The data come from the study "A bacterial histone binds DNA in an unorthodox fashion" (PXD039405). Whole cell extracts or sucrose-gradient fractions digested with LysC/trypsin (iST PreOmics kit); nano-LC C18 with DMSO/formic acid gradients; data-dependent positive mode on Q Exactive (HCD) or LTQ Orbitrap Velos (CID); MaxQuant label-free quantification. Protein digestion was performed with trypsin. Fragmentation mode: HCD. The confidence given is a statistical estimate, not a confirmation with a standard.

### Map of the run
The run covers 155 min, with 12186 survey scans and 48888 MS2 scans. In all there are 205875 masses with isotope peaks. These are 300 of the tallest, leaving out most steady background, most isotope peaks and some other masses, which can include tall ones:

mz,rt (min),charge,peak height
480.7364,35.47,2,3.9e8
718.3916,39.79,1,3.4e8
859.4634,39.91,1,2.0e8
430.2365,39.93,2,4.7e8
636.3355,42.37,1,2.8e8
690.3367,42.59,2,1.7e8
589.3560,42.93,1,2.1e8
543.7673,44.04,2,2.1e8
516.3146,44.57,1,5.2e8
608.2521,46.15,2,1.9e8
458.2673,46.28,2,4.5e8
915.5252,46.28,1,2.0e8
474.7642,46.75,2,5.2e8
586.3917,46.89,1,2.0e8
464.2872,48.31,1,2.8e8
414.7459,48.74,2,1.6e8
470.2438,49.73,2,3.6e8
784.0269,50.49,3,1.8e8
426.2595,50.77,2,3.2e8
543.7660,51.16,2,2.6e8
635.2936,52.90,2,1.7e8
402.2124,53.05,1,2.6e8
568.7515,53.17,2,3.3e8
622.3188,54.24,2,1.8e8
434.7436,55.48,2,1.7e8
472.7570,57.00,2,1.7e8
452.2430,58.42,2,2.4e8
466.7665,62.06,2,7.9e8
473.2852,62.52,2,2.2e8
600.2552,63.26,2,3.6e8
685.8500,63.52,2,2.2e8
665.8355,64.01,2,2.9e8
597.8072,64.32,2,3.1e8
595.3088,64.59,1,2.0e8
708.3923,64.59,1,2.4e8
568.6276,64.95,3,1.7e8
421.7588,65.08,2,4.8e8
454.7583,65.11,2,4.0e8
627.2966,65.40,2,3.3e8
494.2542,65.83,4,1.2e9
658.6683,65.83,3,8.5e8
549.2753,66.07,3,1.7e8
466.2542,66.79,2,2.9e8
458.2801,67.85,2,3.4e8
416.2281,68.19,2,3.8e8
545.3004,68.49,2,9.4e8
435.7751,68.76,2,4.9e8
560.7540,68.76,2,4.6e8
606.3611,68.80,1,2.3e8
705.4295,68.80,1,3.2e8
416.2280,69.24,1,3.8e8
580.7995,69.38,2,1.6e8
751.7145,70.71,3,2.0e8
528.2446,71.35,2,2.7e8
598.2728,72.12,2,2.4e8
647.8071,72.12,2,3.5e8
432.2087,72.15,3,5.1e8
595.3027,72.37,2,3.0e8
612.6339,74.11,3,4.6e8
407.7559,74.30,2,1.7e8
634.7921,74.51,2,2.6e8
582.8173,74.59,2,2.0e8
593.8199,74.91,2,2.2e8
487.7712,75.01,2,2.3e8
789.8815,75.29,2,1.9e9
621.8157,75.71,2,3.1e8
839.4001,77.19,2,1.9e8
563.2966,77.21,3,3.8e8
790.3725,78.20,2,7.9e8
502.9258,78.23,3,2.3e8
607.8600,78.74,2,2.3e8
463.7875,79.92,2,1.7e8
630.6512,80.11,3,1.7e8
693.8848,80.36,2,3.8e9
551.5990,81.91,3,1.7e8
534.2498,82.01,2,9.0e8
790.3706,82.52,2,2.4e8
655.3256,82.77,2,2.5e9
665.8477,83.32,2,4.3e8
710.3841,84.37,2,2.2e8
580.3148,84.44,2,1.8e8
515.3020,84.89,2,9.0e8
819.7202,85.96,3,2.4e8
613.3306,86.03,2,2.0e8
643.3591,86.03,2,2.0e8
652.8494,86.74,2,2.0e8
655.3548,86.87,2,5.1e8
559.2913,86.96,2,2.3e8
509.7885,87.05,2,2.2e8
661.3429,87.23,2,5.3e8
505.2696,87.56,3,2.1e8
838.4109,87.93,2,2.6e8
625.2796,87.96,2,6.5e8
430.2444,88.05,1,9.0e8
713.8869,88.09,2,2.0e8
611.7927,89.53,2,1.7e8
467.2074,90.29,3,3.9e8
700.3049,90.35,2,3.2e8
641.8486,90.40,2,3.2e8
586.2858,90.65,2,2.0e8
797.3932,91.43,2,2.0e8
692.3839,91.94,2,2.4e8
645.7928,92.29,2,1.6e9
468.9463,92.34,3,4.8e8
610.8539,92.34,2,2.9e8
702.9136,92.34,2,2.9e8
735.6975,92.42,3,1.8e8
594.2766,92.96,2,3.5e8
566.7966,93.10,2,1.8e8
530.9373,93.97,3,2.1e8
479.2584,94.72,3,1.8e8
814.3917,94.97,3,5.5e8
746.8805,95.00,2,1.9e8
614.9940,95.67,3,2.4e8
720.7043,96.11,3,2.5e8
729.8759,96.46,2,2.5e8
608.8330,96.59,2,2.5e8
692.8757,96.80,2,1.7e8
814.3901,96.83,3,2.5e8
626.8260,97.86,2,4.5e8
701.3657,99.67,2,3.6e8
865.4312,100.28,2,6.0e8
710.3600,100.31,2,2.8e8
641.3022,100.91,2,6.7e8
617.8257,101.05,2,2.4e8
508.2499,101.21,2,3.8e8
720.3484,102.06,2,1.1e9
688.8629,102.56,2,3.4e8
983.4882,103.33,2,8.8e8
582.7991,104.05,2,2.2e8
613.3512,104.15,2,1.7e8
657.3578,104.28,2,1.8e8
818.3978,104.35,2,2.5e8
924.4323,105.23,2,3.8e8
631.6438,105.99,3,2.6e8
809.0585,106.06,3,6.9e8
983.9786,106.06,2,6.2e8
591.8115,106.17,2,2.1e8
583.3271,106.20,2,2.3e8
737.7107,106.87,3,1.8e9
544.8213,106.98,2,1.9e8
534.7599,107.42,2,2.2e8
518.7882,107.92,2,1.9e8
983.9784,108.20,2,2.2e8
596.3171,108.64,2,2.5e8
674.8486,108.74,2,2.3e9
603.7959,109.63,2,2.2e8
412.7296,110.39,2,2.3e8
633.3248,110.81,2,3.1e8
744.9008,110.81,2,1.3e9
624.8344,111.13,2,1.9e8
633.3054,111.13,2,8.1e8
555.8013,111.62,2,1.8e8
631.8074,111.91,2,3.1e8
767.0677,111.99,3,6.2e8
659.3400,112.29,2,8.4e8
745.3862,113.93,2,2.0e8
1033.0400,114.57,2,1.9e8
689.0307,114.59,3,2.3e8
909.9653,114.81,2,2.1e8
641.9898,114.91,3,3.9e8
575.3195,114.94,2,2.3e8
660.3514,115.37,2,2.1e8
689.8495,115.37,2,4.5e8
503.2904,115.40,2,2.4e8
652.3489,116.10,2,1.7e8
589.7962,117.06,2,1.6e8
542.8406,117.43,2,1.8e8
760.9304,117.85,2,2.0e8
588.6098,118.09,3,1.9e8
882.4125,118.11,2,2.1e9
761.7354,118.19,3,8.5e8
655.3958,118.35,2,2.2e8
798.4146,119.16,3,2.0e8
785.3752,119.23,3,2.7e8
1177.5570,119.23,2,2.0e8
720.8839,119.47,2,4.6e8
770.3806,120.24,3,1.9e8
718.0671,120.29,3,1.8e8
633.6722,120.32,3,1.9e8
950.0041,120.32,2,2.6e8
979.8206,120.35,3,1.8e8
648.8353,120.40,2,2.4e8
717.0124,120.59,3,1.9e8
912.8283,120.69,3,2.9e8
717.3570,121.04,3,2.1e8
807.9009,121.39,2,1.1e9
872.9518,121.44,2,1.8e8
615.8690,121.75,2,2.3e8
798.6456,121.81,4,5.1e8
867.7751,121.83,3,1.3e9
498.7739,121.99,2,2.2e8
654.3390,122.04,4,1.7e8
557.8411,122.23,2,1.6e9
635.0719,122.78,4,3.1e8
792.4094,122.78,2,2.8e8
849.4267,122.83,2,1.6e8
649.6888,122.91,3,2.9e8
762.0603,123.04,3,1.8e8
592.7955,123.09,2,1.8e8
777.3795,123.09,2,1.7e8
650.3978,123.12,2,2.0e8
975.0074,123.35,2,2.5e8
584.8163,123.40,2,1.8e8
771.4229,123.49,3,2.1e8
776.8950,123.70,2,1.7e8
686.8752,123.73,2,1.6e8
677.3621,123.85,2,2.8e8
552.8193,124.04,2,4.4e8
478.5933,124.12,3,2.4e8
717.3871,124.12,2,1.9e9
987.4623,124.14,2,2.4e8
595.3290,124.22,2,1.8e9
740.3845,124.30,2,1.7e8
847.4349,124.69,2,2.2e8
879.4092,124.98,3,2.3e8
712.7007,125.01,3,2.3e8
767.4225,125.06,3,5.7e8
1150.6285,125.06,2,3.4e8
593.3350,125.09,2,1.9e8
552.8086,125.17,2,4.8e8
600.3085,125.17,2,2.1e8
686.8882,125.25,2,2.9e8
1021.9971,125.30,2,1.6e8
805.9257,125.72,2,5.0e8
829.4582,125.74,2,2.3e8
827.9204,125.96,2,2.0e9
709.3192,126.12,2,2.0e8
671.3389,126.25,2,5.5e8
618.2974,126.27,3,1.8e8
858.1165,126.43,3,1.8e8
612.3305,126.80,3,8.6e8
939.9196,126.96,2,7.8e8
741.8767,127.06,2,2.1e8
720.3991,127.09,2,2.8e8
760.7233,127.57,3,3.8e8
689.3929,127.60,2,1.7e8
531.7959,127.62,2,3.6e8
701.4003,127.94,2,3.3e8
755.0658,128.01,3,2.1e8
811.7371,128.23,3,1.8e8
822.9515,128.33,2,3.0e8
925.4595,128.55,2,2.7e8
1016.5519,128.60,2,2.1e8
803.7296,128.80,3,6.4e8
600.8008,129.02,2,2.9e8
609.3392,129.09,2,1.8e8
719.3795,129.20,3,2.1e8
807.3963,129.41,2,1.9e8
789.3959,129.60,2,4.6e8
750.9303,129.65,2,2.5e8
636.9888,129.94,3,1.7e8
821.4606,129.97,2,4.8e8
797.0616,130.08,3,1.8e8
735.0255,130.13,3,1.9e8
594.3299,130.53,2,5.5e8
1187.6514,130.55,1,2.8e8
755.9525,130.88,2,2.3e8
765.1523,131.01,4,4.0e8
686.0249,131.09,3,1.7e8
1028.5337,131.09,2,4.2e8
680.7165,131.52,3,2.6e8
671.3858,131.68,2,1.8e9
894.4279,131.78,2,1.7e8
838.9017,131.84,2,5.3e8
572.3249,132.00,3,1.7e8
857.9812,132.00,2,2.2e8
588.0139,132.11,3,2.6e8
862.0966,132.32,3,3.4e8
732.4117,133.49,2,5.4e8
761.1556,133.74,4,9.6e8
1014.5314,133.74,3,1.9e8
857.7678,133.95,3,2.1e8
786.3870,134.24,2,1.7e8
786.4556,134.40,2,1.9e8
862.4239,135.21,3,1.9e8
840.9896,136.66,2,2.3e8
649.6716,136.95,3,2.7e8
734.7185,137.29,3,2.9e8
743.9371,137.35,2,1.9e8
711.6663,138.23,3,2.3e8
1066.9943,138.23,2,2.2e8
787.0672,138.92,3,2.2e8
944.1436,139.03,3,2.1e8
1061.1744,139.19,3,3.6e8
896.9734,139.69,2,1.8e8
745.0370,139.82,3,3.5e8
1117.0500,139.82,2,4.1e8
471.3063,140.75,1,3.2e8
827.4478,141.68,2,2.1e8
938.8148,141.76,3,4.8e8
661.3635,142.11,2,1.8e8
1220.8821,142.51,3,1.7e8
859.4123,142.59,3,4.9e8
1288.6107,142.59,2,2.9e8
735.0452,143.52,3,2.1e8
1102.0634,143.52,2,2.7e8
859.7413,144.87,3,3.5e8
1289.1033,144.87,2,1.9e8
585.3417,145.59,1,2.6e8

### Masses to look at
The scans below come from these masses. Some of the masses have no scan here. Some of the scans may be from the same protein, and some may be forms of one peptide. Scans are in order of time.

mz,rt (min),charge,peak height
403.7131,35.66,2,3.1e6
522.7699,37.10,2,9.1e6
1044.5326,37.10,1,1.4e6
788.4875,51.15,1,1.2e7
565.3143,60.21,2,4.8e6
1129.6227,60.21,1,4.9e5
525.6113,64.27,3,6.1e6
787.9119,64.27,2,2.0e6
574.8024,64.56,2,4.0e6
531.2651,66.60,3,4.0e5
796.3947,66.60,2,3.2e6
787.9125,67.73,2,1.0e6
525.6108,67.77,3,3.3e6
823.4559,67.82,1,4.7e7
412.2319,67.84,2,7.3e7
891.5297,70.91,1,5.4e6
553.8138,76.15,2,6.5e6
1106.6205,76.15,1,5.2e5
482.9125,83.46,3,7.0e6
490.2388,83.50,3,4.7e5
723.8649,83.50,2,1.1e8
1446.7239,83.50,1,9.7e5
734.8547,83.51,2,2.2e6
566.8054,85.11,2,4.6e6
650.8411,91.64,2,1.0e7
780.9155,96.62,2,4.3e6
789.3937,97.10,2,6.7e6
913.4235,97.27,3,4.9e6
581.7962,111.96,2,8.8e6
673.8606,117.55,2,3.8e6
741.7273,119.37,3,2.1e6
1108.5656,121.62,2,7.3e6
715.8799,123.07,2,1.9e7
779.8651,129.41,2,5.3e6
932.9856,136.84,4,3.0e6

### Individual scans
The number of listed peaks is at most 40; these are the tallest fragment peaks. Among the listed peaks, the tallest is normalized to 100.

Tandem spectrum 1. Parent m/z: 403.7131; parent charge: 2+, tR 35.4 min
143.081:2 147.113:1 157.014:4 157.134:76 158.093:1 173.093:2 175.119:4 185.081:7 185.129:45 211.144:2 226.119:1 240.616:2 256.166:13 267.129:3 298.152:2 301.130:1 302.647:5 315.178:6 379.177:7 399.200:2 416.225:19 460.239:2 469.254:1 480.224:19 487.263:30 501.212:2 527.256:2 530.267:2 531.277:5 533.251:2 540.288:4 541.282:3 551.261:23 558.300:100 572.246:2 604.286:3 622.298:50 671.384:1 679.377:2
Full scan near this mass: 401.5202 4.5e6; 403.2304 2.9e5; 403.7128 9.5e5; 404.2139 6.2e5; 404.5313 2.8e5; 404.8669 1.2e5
Assignment: ALAATGM(ox)R
Confidence in the match: firm
Could also be: -
From: Small ribosomal subunit protein uS11 (rpsK, Q6MJ34)
Fragment matches:
* 143.08 = int AA
* 157.13 = a2
* 158.09 = y1-NH3
* 173.09 = int AT
* 175.12 = y1
* 185.13 = b2
* 240.62 = y4^2
* 256.17 = b3
* 267.13 = y5-H2O^2
* 302.65 = y6-H2O^2
* 315.18 = y3-CH4SO
* 379.18 = y3
* 416.23 = y4-CH4SO
* 480.22 = y4
* 487.26 = y5-CH4SO
* 533.25 = y5-H2O
* 551.26 = y5
* 558.30 = y6-CH4SO
* 604.29 = y6-H2O
* 622.30 = y6
* 671.38 = y7-CH4SO

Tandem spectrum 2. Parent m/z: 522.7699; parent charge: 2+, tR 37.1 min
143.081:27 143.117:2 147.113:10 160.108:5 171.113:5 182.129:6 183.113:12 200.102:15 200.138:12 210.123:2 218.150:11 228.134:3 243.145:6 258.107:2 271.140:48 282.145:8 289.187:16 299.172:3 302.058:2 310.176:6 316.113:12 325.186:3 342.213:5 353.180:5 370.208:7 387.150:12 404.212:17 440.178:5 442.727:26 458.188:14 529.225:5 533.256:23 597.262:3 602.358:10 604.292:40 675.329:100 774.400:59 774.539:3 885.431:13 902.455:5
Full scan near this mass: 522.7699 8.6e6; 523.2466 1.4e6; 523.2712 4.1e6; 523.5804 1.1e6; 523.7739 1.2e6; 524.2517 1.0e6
Assignment: AAQVAAEDAAK
Confidence in the match: firm
Could also be: -
From: Small ribosomal subunit protein uS11 (rpsK, Q6MJ34)
Fragment matches:
* 143.08 = b2
* 143.12 = int VA-CO
* 147.11 = y1
* 171.11 = int VA
* 200.10 = int AQ
* 200.14 = y2-H2O
* 218.15 = y2
* 228.13 = int QV
* 243.15 = a3
* 258.11 = int DAA
* 271.14 = b3
* 289.19 = y3
* 299.17 = int AQV
* 316.11 = int AED
* 342.21 = a4
* 353.18 = b4-NH3
* 370.21 = b4
* 387.15 = int AAED
* 404.21 = y4
* 442.73 = y9-H2O^2
* 533.26 = y5
* 604.29 = y6
* 675.33 = y7
* 774.40 = y8
* 885.43 = y9-NH3
* 902.46 = y9

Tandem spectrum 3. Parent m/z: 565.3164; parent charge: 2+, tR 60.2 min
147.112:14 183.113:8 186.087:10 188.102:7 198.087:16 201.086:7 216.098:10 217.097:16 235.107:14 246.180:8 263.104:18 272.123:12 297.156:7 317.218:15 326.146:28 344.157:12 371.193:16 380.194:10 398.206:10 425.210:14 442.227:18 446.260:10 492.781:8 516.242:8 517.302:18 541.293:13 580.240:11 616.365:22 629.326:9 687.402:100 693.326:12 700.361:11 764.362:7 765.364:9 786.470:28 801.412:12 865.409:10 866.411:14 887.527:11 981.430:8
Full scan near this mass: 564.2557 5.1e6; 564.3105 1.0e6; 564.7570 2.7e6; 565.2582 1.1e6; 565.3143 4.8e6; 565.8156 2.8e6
Assignment: GANTVAVAEAVK
Confidence in the match: firm
Could also be: -
From: NolG efflux transporter (nolG, Q6MM46)
Fragment matches:
* 147.11 = y1
* 186.09 = int AN
* 188.10 = int NT-CO
* 198.09 = int NT-H2O
* 201.09 = int AE
* 216.10 = int NT
* 246.18 = y2
* 272.12 = int AEA
* 317.22 = y3
* 326.15 = b4-H2O
* 344.16 = b4
* 371.19 = int AVAE
* 425.21 = b5-H2O
* 446.26 = y4
* 517.30 = y5
* 616.37 = y6
* 687.40 = y7
* 786.47 = y8
* 887.53 = y9
Likely co-fragmented peptide: FDTALNM(ox)GDK, 2+, precursor 564.26. Ions: b2 263.10, y5 580.24, y6 693.33, y7 764.36, y8 865.41

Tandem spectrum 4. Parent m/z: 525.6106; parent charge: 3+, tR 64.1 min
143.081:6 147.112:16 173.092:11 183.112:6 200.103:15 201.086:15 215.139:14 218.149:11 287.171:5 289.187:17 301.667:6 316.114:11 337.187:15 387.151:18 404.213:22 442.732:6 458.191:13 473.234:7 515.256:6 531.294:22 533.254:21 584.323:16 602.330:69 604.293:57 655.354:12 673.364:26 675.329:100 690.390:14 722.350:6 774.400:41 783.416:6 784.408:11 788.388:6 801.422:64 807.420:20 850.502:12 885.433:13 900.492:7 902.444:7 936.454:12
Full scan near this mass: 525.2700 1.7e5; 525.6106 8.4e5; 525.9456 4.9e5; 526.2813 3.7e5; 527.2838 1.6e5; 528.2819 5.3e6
Relative to scan 2, this peptide measures about 530.28 Da heavier. Recurring here: scan 2's y1, y2, y3, y4, y5, y6, y7 and y8. Moved by the same mass: that scan's b2 to 673.36 (b7 here), b3 to 801.42 (b8 here), b4 to 900.49 (b9 here).
Assignment: KGTPFAAQVAAEDAAK
Confidence in the match: firm
Could also be: -
From: Small ribosomal subunit protein uS11 (rpsK, Q6MJ34)
Fragment matches:
* 143.08 = int AA
* 147.11 = y1
* 173.09 = int AE-CO
* 200.10 = int AQ
* 201.09 = int AE
* 218.15 = y2
* 287.17 = b3
* 289.19 = y3
* 301.67 = b6^2
* 316.11 = int AED
* 337.19 = b7^2
* 387.15 = int AAED
* 404.21 = y4
* 531.29 = b5
* 533.25 = y5
* 584.32 = b6-H2O
* 602.33 = b6
* 604.29 = y6
* 655.35 = b7-H2O
* 673.36 = b7
* 675.33 = y7
* 774.40 = y8
* 783.42 = b8-H2O
* 801.42 = b8
* 885.43 = y9-NH3
* 900.49 = b9

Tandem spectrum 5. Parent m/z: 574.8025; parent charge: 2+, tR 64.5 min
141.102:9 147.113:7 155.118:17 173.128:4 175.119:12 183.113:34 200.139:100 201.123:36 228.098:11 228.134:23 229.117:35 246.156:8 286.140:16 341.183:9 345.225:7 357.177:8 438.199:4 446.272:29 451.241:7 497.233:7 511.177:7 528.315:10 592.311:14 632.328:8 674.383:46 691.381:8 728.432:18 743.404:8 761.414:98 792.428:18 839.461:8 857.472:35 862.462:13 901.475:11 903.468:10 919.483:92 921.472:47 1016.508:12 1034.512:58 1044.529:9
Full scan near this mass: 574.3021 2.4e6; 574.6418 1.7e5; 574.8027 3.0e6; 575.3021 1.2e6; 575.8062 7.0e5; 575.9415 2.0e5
Assignment: NIETVNAM(ox)LK
Confidence in the match: good
Could also be: -
From: NolG efflux transporter (nolG, Q6MM46)
Fragment matches:
* 147.11 = y1
* 200.14 = a2
* 228.13 = b2
* 357.18 = b3
* 528.32 = y5-CH4SO
* 592.31 = y5
* 691.38 = y6
* 728.43 = y7-CH4SO
* 792.43 = y7
* 857.47 = y8-CH4SO
* 903.47 = y8-H2O
* 921.47 = y8
Likely co-fragmented peptide: LDGTSVETVAR, 2+, precursor 574.30. Ions: y1 175.12, b2 229.12, y2 246.16, b3 286.14, y3 345.23, y4 446.27, y6 674.38, y7 761.41, y8 862.46, y9 919.48, y10 1034.51

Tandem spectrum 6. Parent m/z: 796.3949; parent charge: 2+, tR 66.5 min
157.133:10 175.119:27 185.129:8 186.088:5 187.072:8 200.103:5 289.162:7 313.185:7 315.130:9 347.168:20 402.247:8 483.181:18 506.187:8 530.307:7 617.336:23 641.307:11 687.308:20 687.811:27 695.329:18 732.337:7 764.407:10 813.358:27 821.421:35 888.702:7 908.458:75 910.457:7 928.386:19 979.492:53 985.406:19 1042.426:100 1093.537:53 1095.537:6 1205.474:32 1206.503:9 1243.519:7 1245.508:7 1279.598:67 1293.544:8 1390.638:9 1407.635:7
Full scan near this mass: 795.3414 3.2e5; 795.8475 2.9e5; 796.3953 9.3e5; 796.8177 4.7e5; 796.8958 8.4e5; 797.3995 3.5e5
Assignment: IAQGENASGFSQINR
Confidence in the match: firm
Could also be: -
From: NolG efflux transporter (nolG, Q6MM46)
Fragment matches:
* 157.13 = a2
* 175.12 = y1
* 185.13 = b2
* 186.09 = int QG
* 187.07 = int GE
* 200.10 = int AQ
* 289.16 = y2
* 313.19 = b3
* 315.13 = int QGE
* 402.25 = y3
* 530.31 = y4
* 617.34 = y5
* 695.33 = y13-H2O^2
* 764.41 = y6
* 821.42 = y7
* 908.46 = y8
* 979.49 = y9
* 1093.54 = y10
* 1279.60 = y12
* 1390.64 = y13-NH3

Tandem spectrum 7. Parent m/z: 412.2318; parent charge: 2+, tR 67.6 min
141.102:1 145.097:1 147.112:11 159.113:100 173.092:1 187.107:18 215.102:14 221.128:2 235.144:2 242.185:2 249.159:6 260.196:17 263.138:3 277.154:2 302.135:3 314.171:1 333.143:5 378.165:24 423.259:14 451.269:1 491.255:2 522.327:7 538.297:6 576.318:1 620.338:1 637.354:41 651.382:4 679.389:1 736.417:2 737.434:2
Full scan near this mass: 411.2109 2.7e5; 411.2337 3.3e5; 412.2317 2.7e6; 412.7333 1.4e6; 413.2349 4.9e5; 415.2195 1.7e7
Assignment: SVDVYLK
Confidence in the match: firm
Could also be: -
From: Small ribosomal subunit protein uS11 (rpsK, Q6MJ34)
Fragment matches:
* 147.11 = y1
* 159.11 = a2
* 187.11 = b2
* 215.10 = int VD
* 235.14 = int VY-CO
* 242.19 = y2-H2O
* 249.16 = int YL-CO
* 260.20 = y2
* 263.14 = int VY
* 277.15 = int YL
* 302.14 = b3
* 314.17 = int VDV
* 378.17 = int DVY
* 423.26 = y3
* 522.33 = y4
* 637.35 = y5
* 736.42 = y6

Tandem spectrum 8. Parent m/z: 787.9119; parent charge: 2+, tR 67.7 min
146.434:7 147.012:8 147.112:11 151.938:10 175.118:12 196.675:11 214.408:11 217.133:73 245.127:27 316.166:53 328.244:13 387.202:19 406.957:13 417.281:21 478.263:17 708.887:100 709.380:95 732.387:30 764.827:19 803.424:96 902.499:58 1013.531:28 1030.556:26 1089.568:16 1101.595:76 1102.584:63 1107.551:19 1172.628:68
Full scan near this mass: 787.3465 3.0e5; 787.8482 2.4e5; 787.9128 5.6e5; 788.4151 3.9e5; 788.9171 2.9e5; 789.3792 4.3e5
Assignment: GTPFAAQVAAEDAAKK
Confidence in the match: firm
Could also be: -
From: Small ribosomal subunit protein uS11 (rpsK, Q6MJ34)
Fragment matches:
* 147.11 = y1
* 217.13 = int PF-CO
* 245.13 = int PF
* 316.17 = int PFA
* 387.20 = int PFAA
* 417.28 = y4
* 708.89 = y14^2
* 732.39 = y7
* 803.42 = y8
* 902.50 = y9
* 1013.53 = y10-NH3
* 1030.56 = y10
* 1101.60 = y11
* 1172.63 = y12

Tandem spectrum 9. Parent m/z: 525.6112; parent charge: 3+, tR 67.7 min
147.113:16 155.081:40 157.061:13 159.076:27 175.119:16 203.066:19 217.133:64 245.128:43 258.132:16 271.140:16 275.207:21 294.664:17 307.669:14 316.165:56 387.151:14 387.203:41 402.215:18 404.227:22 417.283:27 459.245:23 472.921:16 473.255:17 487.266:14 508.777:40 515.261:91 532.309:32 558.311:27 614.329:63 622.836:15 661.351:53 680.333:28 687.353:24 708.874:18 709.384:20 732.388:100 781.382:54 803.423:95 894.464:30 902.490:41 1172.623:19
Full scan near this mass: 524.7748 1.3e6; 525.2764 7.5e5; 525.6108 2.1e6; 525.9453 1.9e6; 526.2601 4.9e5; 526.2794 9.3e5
The same neutral mass as scan 8, in a different charge state and at about the same time. The peaks in common include that scan's y1, y4, y7, y8, y9, y12 and y14^2.
Assignment: GTPFAAQVAAEDAAKK
Confidence in the match: firm
Could also be: -
From: Small ribosomal subunit protein uS11 (rpsK, Q6MJ34)
Fragment matches:
* 147.11 = y1
* 159.08 = b2
* 271.14 = int AAQ
* 275.21 = y2
* 316.17 = int PFA
* 387.15 = int AAED
* 387.20 = int PFAA
* 402.22 = y8^2
* 417.28 = y4
* 472.92 = y14^3
* 473.26 = y14^3 isotope
* 515.26 = int PFAAQ
* 532.31 = y5
* 614.33 = int PFAAQV
* 661.35 = y6
* 708.87 = y14^2
* 732.39 = y7
* 803.42 = y8
* 902.49 = y9
* 1172.62 = y12

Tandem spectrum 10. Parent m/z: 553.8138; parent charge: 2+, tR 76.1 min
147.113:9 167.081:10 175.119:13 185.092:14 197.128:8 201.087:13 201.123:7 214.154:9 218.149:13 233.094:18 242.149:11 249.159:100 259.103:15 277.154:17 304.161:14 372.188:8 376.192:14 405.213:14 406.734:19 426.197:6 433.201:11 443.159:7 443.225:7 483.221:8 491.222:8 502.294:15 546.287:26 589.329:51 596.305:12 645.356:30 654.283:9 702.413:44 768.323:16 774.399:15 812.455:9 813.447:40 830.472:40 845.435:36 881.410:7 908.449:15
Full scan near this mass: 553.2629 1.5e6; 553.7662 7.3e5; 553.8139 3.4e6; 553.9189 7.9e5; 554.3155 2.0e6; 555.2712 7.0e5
Assignment: YIQISGNLAK
Confidence in the match: firm
Could also be: -
From: NolG efflux transporter (nolG, Q6MM46)
Fragment matches:
* 147.11 = y1
* 201.12 = y2-NH3
* 214.15 = int IQ-CO
* 218.15 = y2
* 242.15 = int IQ
* 249.16 = a2
* 259.10 = int SGN
* 277.15 = b2
* 372.19 = int ISGN
* 405.21 = b3
* 406.73 = y8-H2O^2
* 502.29 = y5
* 589.33 = y6
* 702.41 = y7
* 812.46 = y8-H2O
* 813.45 = y8-NH3
* 830.47 = y8
Likely co-fragmented peptide: EMAEVLEER, 2+, precursor 553.26. Ions: y1 175.12, y2 304.16, y3 433.20, y4 546.29, y5 645.36, y6 774.40, y7 845.44

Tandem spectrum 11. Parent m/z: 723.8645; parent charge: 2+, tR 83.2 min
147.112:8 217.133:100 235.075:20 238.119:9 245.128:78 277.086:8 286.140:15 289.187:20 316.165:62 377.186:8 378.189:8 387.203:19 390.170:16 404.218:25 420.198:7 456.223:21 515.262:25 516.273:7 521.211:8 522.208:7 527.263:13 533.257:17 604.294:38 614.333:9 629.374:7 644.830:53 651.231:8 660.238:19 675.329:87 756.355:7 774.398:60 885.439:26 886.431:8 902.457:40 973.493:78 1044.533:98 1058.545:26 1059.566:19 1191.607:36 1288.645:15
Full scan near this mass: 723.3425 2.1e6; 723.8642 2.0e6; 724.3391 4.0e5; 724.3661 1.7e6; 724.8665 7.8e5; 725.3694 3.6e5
Against scan 8, the neutral mass is about 128.09 Da lighter. Recurring here: scan 8's y1. Moved by the same mass: scan 8's y4 to 289.19 (y3 here), y7 to 604.29 (y6 here), y8 to 675.33 (y7 here), y9 to 774.40 (y8 here), y10 to 902.46 (y9 here).
Assignment: GTPFAAQVAAEDAAK
Confidence in the match: firm
Could also be: -
From: Small ribosomal subunit protein uS11 (rpsK, Q6MJ34)
Fragment matches:
* 147.11 = y1
* 217.13 = int PF-CO
* 238.12 = b3-H2O
* 245.13 = int PF
* 289.19 = y3
* 316.17 = int PFA
* 387.20 = int PFAA
* 404.22 = y4
* 456.22 = b5-H2O
* 515.26 = int PFAAQ
* 527.26 = b6-H2O
* 533.26 = y5
* 604.29 = y6
* 614.33 = int PFAAQV
* 644.83 = y13^2
* 675.33 = y7
* 774.40 = y8
* 885.44 = y9-NH3
* 902.46 = y9
* 973.49 = y10
* 1044.53 = y11
* 1191.61 = y12
* 1288.65 = y13

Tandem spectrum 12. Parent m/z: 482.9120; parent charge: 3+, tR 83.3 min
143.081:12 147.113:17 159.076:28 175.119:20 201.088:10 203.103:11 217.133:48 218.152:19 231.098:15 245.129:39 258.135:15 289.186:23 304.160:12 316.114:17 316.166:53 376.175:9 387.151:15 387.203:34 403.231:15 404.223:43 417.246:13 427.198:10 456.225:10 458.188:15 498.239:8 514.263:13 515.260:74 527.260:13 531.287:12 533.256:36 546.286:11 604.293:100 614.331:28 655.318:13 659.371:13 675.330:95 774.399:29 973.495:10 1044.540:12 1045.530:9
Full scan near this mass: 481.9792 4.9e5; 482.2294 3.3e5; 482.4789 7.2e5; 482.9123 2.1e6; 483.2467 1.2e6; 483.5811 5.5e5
The same neutral mass as scan 11, in a different charge state and at about the same time. Recurring here: that scan's y1, y3, y5, y6, y7, y8, y10 and y11.
Assignment: GTPFAAQVAAEDAAK
Confidence in the match: firm
Could also be: -
From: Small ribosomal subunit protein uS11 (rpsK, Q6MJ34)
Fragment matches:
* 143.08 = int AA
* 147.11 = y1
* 159.08 = b2
* 201.09 = int AE
* 217.13 = int PF-CO
* 218.15 = y2
* 245.13 = int PF
* 289.19 = y3
* 316.11 = int AED
* 316.17 = int PFA
* 387.15 = int AAED
* 387.20 = int PFAA
* 456.23 = b5-H2O
* 515.26 = int PFAAQ
* 527.26 = b6-H2O
* 533.26 = y5
* 604.29 = y6
* 614.33 = int PFAAQV
* 655.32 = b7-H2O
* 675.33 = y7
* 774.40 = y8
* 973.50 = y10
* 1044.54 = y11

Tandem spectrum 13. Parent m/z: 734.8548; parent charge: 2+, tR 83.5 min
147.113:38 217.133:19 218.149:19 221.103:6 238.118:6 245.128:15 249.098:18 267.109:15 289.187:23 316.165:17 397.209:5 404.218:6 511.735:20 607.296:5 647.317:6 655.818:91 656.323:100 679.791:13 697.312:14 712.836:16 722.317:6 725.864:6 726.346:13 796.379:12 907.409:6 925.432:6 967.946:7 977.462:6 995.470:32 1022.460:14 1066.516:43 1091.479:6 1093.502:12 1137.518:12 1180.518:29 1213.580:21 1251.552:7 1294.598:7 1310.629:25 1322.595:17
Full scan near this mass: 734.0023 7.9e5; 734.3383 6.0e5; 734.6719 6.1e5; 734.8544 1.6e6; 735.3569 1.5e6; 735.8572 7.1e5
Relative to scan 11, this peptide measures about 21.98 Da heavier. Recurring here: scan 11's y1, y3 and y4. Moved by the same mass: scan 11's y7 to 697.31, y8 to 796.38, y10 to 995.47, y11 to 1066.52, y12 to 1213.58.
Assignment: GTPFAAQVAAEDAAK with a sodium ion in place of a proton (+21.982 Da); the site is not settled
Confidence in the match: good
Could also be: -
From: Small ribosomal subunit protein uS11 (rpsK, Q6MJ34)
Fragment matches:
* 147.11 = y1
* 217.13 = int PF-CO
* 218.15 = y2
* 238.12 = b3-H2O
* 245.13 = int PF
* 289.19 = y3
* 316.17 = int PFA
* 404.22 = y4
* 607.30 = y12^2
* 655.82 = y13^2
* 656.32 = y13^2 isotope
* 697.31 = y7
* 726.35 = p-NH3^2
* 796.38 = y8
* 907.41 = y9-NH3
* 977.46 = y10-H2O
* 995.47 = y10
* 1066.52 = y11
* 1180.52 = b12
* 1213.58 = y12
* 1251.55 = b13
* 1294.60 = a14
* 1310.63 = y13
* 1322.60 = b14

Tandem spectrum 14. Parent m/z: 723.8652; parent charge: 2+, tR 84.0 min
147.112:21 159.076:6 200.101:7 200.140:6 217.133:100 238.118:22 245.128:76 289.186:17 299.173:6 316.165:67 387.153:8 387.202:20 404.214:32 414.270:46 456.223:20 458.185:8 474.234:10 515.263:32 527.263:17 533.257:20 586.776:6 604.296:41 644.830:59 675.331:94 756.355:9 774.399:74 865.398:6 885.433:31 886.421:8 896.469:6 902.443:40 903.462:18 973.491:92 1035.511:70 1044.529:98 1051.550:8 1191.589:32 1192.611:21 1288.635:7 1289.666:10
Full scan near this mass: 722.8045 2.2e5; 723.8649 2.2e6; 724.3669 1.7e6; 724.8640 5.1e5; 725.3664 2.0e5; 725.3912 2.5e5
The same precursor as scan 11. Recurring here: scan 11's y6, y7, y8, y10, y11, y12, y13 and y13^2.
Assignment: GTPFAAQVAAEDAAK
Confidence in the match: firm
Could also be: -
From: Small ribosomal subunit protein uS11 (rpsK, Q6MJ34)
Fragment matches:
* 147.11 = y1
* 159.08 = b2
* 200.10 = int AQ
* 200.14 = y2-H2O
* 217.13 = int PF-CO
* 238.12 = b3-H2O
* 245.13 = int PF
* 289.19 = y3
* 299.17 = int AQV
* 316.17 = int PFA
* 387.15 = int AAED
* 387.20 = int PFAA
* 404.21 = y4
* 456.22 = b5-H2O
* 474.23 = b5
* 515.26 = int PFAAQ
* 527.26 = b6-H2O
* 533.26 = y5
* 604.30 = y6
* 644.83 = y13^2
* 675.33 = y7
* 774.40 = y8
* 885.43 = y9-NH3
* 896.47 = b10-H2O
* 973.49 = y10
* 1044.53 = y11
* 1191.59 = y12
* 1288.64 = y13

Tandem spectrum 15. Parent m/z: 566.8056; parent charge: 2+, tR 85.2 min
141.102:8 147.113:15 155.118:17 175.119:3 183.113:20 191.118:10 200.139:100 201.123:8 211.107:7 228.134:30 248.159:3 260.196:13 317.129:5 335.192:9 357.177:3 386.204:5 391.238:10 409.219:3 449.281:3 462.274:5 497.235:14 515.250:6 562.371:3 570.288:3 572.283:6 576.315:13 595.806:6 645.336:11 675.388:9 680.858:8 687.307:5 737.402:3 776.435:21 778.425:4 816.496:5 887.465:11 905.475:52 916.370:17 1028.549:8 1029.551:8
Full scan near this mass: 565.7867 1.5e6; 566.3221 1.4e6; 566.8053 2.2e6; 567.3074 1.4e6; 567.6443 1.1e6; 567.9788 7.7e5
Relative to scan 5, this peptide measures about 15.99 Da lighter. The peaks in common include that scan's b2, b3 and y1. Moved by the same mass: that scan's y5 to 576.32, y6 to 675.39, y7 to 776.44, y8 to 905.48.
Assignment: NIETVNAMLK
Confidence in the match: firm
Could also be: -
From: NolG efflux transporter (nolG, Q6MM46)
Fragment matches:
* 147.11 = y1
* 183.11 = int TV-H2O
* 200.14 = a2
* 201.12 = int TV
* 211.11 = b2-NH3
* 228.13 = b2
* 260.20 = y2
* 317.13 = int NAM
* 357.18 = b3
* 386.20 = int TVNA
* 391.24 = y3
* 462.27 = y4
* 576.32 = y5
* 675.39 = y6
* 776.44 = y7
* 887.47 = y8-H2O
* 905.48 = y8

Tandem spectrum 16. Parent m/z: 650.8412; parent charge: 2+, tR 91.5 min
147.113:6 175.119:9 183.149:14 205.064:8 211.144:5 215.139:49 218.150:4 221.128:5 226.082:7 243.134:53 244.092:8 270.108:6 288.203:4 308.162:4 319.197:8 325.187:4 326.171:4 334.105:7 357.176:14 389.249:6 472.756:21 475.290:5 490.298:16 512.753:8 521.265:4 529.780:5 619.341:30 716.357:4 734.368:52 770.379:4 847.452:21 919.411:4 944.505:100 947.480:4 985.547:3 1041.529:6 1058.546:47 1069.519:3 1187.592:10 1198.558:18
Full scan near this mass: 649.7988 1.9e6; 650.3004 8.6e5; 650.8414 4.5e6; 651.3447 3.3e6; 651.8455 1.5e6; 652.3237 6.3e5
Assignment: IENPIDETTLR
Confidence in the match: firm
Could also be: -
From: NolG efflux transporter (nolG, Q6MM46)
Fragment matches:
* 175.12 = y1
* 183.15 = int PI-CO
* 211.14 = int PI
* 215.14 = a2
* 226.08 = int EN-H2O
* 243.13 = b2
* 244.09 = int EN
* 288.20 = y2
* 325.19 = int NPI
* 326.17 = int PID
* 357.18 = b3
* 389.25 = y3
* 472.76 = y8^2
* 490.30 = y4
* 521.27 = y9-NH3^2
* 529.78 = y9^2
* 619.34 = y5
* 716.36 = y6-H2O
* 734.37 = y6
* 847.45 = y7
* 944.51 = y8
* 1041.53 = y9-NH3
* 1058.55 = y9
* 1187.59 = y10

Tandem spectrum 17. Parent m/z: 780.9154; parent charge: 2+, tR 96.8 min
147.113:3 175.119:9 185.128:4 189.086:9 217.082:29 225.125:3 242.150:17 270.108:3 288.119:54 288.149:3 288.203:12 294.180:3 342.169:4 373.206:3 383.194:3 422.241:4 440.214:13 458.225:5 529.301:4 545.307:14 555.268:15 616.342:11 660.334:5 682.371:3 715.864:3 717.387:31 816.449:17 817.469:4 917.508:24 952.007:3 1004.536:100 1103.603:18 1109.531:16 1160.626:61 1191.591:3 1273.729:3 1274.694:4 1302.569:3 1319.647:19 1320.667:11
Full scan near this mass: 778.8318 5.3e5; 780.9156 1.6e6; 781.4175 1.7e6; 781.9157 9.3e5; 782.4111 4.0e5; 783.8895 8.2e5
Assignment: SEALGVSTVTAGAELR
Confidence in the match: firm
Could also be: -
From: NolG efflux transporter (nolG, Q6MM46)
Fragment matches:
* 175.12 = y1
* 185.13 = int AL
* 189.09 = a2
* 217.08 = b2
* 242.15 = int ALG
* 270.11 = b3-H2O
* 288.12 = b3
* 288.20 = y2
* 373.21 = int TVTA
* 383.19 = b4-H2O
* 440.21 = b5-H2O
* 458.23 = b5
* 545.31 = y5
* 616.34 = y6
* 717.39 = y7
* 816.45 = y8
* 917.51 = y9
* 1004.54 = y10
* 1103.60 = y11
* 1160.63 = y12

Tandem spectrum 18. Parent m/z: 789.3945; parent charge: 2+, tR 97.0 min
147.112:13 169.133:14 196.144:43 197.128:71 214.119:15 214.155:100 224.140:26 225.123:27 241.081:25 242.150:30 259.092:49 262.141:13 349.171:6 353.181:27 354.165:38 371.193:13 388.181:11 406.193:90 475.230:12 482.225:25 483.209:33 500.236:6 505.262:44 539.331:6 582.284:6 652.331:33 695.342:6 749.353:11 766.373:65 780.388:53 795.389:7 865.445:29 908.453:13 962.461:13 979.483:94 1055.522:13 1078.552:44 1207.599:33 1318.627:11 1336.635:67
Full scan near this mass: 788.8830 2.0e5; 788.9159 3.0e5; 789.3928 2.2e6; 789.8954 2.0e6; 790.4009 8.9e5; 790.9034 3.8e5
Assignment: QIEEVNVNFVGSDK
Confidence in the match: firm
Could also be: -
From: NolG efflux transporter (nolG, Q6MM46)
Fragment matches:
* 147.11 = y1
* 214.12 = int VN
* 214.16 = a2
* 224.14 = b2-H2O
* 225.12 = b2-NH3
* 241.08 = int EE-H2O
* 242.15 = b2
* 259.09 = int EE
* 262.14 = y2
* 349.17 = y3
* 353.18 = b3-H2O
* 354.17 = b3-NH3
* 371.19 = b3
* 388.18 = y4-H2O
* 406.19 = y4
* 475.23 = int NVNF
* 482.23 = b4-H2O
* 483.21 = b4-NH3
* 500.24 = b4
* 505.26 = y5
* 652.33 = y6
* 695.34 = b6-H2O
* 749.35 = y7-NH3
* 766.37 = y7
* 780.39 = p-H2O^2
* 795.39 = b7-NH3
* 865.45 = y8
* 908.45 = b8-H2O
* 962.46 = y9-NH3
* 979.48 = y9
* 1055.52 = b9-H2O
* 1078.55 = y10
* 1207.60 = y11
* 1318.63 = y12-H2O
* 1336.64 = y12

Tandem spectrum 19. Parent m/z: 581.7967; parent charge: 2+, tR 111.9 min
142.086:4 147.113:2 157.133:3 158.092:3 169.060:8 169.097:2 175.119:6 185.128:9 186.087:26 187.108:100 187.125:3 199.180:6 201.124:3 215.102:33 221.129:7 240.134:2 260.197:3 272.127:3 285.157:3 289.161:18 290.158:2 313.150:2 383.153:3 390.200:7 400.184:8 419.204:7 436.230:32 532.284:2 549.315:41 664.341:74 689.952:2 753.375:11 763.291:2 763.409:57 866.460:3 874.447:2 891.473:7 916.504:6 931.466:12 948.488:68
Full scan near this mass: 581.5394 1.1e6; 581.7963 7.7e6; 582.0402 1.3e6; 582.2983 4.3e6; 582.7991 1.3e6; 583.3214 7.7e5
Assignment: DVGQVDIFGGR
Confidence in the match: firm
Could also be: -
From: NolG efflux transporter (nolG, Q6MM46)
Fragment matches:
* 158.09 = y1-NH3
* 175.12 = y1
* 186.09 = int GQ
* 187.11 = a2
* 215.10 = b2
* 272.13 = b3
* 285.16 = int VGQ
* 289.16 = y3
* 383.15 = b4-NH3
* 400.18 = b4
* 419.20 = y4-NH3
* 436.23 = y4
* 532.28 = y5-NH3
* 549.32 = y5
* 664.34 = y6
* 763.41 = y7
* 891.47 = y8
* 931.47 = b9
* 948.49 = y9

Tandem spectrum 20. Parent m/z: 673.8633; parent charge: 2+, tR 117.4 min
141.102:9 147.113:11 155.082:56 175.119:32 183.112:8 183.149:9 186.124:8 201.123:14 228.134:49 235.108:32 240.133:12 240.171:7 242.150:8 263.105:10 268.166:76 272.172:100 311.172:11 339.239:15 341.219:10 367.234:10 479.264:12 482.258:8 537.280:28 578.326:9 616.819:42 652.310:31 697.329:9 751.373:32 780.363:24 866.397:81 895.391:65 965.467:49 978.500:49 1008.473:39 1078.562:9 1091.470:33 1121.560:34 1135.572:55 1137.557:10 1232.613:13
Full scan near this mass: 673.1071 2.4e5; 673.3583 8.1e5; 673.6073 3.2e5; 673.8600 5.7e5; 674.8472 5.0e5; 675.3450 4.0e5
Assignment: IPGLVDVDTNFR with an M+1 precursor
Confidence in the match: firm
Could also be: -
From: NolG efflux transporter (nolG, Q6MM46)
Fragment matches:
* 155.08 = int PG
* 175.12 = y1
* 183.15 = a2
* 240.17 = a3
* 268.17 = b3
* 367.23 = int PGLV
* 482.26 = int PGLVD
* 537.28 = y4
* 616.82 = y11^2
* 652.31 = y5
* 751.37 = y6
* 866.40 = y7
* 965.47 = y8
* 1078.56 = y9
* 1135.57 = y10
* 1232.61 = y11

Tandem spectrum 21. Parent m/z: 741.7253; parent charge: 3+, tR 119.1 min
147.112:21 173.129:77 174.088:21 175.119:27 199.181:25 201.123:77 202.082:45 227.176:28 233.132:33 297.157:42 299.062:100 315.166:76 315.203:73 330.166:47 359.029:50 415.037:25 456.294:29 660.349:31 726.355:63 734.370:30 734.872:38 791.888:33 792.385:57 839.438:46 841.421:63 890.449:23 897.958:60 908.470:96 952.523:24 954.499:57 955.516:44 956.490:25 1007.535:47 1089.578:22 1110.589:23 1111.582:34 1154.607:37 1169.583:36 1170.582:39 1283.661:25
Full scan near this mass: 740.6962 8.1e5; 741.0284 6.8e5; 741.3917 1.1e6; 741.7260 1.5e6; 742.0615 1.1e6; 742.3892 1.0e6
Assignment: NSILLVDYTNHLIHEGVER with an M+1 precursor
Confidence in the match: firm
Could also be: -
From: NolG efflux transporter (nolG, Q6MM46)
Fragment matches:
* 174.09 = a2
* 175.12 = y1
* 202.08 = b2
* 297.16 = b3-H2O
* 315.17 = b3
* 726.36 = y6
* 734.37 = y12^2
* 734.87 = y12^2 isotope
* 791.89 = y13^2
* 792.39 = y13^2 isotope
* 839.44 = y7
* 841.42 = y14^2
* 897.96 = y15^2
* 952.52 = y8
* 954.50 = y16^2
* 1089.58 = y9
* 1111.58 = p^2

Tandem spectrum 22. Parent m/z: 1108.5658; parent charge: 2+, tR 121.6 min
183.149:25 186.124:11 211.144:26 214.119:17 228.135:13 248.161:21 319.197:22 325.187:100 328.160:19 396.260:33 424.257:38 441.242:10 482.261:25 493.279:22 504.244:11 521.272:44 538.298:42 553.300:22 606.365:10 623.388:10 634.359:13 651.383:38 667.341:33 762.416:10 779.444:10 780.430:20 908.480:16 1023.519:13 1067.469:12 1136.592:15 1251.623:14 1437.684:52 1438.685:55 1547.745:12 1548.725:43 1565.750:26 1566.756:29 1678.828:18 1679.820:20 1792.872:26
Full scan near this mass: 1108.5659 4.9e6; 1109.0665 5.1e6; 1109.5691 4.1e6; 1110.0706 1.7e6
Assignment: PLNVNIQGEDLDQLNAYATK
Confidence in the match: firm
Could also be: -
From: NolG efflux transporter (nolG, Q6MM46)
Fragment matches:
* 183.15 = a2
* 186.12 = int NV-CO
* 211.14 = b2
* 214.12 = int NV
* 228.14 = int LN
* 248.16 = y2
* 319.20 = y3
* 325.19 = b3
* 328.16 = int NVN
* 396.26 = a4
* 424.26 = b4
* 441.24 = int LNVN
* 482.26 = y4
* 521.27 = b5-NH3
* 538.30 = b5
* 553.30 = y5
* 623.39 = a6
* 634.36 = b6-NH3
* 651.38 = b6
* 667.34 = y6
* 762.42 = b7-NH3
* 779.44 = b7
* 780.43 = y7
* 908.48 = y8
* 1023.52 = y9
* 1136.59 = y10
* 1251.62 = y11
* 1437.68 = y13
* 1438.69 = y13 isotope
* 1547.75 = y14-H2O
* 1548.73 = y14-NH3
* 1565.75 = y14
* 1566.76 = y14 isotope
* 1678.83 = y15
* 1679.82 = y15 isotope
* 1792.87 = y16

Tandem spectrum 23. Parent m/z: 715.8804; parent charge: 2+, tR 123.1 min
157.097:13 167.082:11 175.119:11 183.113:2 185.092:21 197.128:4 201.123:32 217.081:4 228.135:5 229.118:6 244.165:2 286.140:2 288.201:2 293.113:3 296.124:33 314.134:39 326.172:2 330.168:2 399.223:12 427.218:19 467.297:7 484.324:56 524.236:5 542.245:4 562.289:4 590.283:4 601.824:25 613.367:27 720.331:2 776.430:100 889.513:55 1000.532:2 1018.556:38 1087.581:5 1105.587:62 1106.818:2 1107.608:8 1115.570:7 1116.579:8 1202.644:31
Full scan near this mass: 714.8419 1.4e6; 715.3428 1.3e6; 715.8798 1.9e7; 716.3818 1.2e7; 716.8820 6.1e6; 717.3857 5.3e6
Assignment: DLPSEIYEPVIR
Confidence in the match: firm
Could also be: -
From: NolG efflux transporter (nolG, Q6MM46)
Fragment matches:
* 157.10 = int PS-CO
* 167.08 = int PS-H2O
* 175.12 = y1
* 185.09 = int PS
* 197.13 = int PV
* 201.12 = a2
* 217.08 = int SE
* 229.12 = b2
* 288.20 = y2
* 293.11 = int YE
* 296.12 = int PSE-H2O
* 314.13 = int PSE
* 326.17 = b3
* 330.17 = int SEI
* 427.22 = int LPSE
* 467.30 = y4-NH3
* 484.32 = y4
* 524.24 = b5-H2O
* 542.25 = b5
* 590.28 = int PSEIY
* 601.82 = y10^2
* 613.37 = y5
* 776.43 = y6
* 889.51 = y7
* 1018.56 = y8
* 1087.58 = y9-H2O
* 1105.59 = y9
* 1202.64 = y10

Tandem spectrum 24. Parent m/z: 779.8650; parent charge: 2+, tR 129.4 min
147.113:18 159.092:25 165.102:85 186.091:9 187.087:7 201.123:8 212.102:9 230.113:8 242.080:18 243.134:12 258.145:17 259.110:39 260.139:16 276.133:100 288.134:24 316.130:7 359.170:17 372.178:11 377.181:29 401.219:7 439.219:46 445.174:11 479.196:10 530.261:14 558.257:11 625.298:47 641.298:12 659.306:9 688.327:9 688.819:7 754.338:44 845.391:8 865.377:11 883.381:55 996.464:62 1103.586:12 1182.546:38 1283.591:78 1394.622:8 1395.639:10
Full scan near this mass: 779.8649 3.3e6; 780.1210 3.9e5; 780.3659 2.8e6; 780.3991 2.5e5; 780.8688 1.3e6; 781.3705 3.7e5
Assignment: FQTWLEEWYEK
Confidence in the match: firm
Could also be: -
From: NolG efflux transporter (nolG, Q6MM46)
Fragment matches:
* 147.11 = y1
* 159.09 = immonium W
* 212.10 = int QT-H2O
* 230.11 = int QT
* 243.13 = int LE
* 258.15 = y2-H2O
* 259.11 = b2-NH3
* 260.14 = int TW-CO
* 276.13 = b2
* 288.13 = int TW
* 316.13 = int EW
* 359.17 = b3-H2O
* 372.18 = int LEE
* 377.18 = b3
* 401.22 = int TWL
* 439.22 = y3
* 445.17 = int EEW
* 479.20 = int EWY
* 530.26 = int TWLE
* 558.26 = int WLEE
* 625.30 = y4
* 754.34 = y5
* 865.38 = y6-H2O
* 883.38 = y6
* 996.46 = y7
* 1182.55 = y8

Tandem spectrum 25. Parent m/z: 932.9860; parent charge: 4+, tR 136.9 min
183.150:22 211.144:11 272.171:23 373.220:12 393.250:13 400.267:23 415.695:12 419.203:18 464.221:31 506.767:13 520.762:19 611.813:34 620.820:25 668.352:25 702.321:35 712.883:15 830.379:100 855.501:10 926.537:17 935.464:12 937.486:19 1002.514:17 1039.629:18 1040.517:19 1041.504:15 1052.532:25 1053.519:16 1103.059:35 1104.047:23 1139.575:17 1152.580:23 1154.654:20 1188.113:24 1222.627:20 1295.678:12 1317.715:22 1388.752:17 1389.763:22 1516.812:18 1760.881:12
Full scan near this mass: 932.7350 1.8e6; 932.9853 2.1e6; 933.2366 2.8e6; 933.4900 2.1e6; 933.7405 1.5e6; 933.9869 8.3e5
Assignment: RFDPADQPIVTLAVTTELDEGAAYDLANEVIKPR with an M+1 precursor
Confidence in the match: firm
Could also be: -
From: NolG efflux transporter (nolG, Q6MM46)
Fragment matches:
* 183.15 = int PI-CO
* 211.14 = int PI
* 272.17 = y2
* 400.27 = y3
* 415.70 = b7^2
* 419.20 = b3
* 464.22 = b8^2
* 520.76 = b9^2
* 611.81 = b11-H2O^2
* 620.82 = b11^2
* 702.32 = b6
* 712.88 = b13^2
* 830.38 = b7
* 855.50 = y7
* 926.54 = y8
* 937.49 = y17^2
* 1039.63 = y9
* 1040.52 = b9
* 1052.53 = y19^2
* 1103.06 = y20^2
* 1139.58 = b10
* 1152.58 = y21^2
* 1154.65 = y10
* 1188.11 = y22^2
* 1222.63 = b11-H2O
* 1317.72 = y11
* 1388.75 = y12
* 1389.76 = y12 isotope
* 1516.81 = y14
* 1760.88 = y16

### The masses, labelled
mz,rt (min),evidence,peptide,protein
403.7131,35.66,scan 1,ALAATGM(ox)R,rpsK
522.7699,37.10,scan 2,AAQVAAEDAAK,rpsK
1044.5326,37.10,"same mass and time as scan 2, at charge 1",AAQVAAEDAAK,rpsK
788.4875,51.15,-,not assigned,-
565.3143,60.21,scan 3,GANTVAVAEAVK,nolG
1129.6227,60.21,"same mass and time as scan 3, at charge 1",GANTVAVAEAVK,nolG
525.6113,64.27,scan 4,KGTPFAAQVAAEDAAK,rpsK
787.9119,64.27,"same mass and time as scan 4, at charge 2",KGTPFAAQVAAEDAAK,rpsK
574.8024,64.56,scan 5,NIETVNAM(ox)LK,nolG
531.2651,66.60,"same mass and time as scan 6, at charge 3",IAQGENASGFSQINR,nolG
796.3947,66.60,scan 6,IAQGENASGFSQINR,nolG
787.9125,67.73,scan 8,GTPFAAQVAAEDAAKK,rpsK
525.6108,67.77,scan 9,GTPFAAQVAAEDAAKK,rpsK
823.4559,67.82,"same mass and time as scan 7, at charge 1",SVDVYLK,rpsK
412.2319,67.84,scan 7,SVDVYLK,rpsK
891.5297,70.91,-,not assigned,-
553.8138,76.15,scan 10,YIQISGNLAK,nolG
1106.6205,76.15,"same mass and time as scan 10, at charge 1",YIQISGNLAK,nolG
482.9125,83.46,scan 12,GTPFAAQVAAEDAAK,rpsK
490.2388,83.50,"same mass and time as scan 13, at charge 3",GTPFAAQVAAEDAAK + a sodium ion in place of a proton (+21.982 Da) (site open),rpsK
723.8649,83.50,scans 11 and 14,GTPFAAQVAAEDAAK,rpsK
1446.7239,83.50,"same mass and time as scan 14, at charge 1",GTPFAAQVAAEDAAK,rpsK
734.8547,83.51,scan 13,GTPFAAQVAAEDAAK with a sodium ion in place of a proton (+21.982 Da); the site is not settled,rpsK
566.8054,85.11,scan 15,NIETVNAMLK,nolG
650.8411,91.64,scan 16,IENPIDETTLR,nolG
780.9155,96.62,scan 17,SEALGVSTVTAGAELR,nolG
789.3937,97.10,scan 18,QIEEVNVNFVGSDK,nolG
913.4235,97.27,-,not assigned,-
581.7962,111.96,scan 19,DVGQVDIFGGR,nolG
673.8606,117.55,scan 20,IPGLVDVDTNFR with an M+1 precursor,nolG
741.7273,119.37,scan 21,NSILLVDYTNHLIHEGVER with an M+1 precursor,nolG
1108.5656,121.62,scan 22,PLNVNIQGEDLDQLNAYATK,nolG
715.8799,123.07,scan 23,DLPSEIYEPVIR,nolG
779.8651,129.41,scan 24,FQTWLEEWYEK,nolG
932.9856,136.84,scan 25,RFDPADQPIVTLAVTTELDEGAAYDLANEVIKPR with an M+1 precursor,nolG

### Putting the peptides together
- Scans 1, 2, 4, 7, 8, 9, 11, 12, 13 and 14: 6 peptides of Small ribosomal subunit protein uS11 (rpsK, Q6MJ34). These scans cover residues 58-74, 82-88 and 100-107 of its 130 residues.
- Scans 3, 5, 6, 10, 15, 16, 17, 18, 19, 20, 21, 22, 23, 24 and 25: 14 peptides of NolG efflux transporter (nolG, Q6MM46). These scans cover residues 118-163, 169-179, 218-228, 238-251, 289-300, 302-311, 514-524, 666-685, 693-704, 719-734, 787-801, 807-816 and 927-945 of its 1033 residues.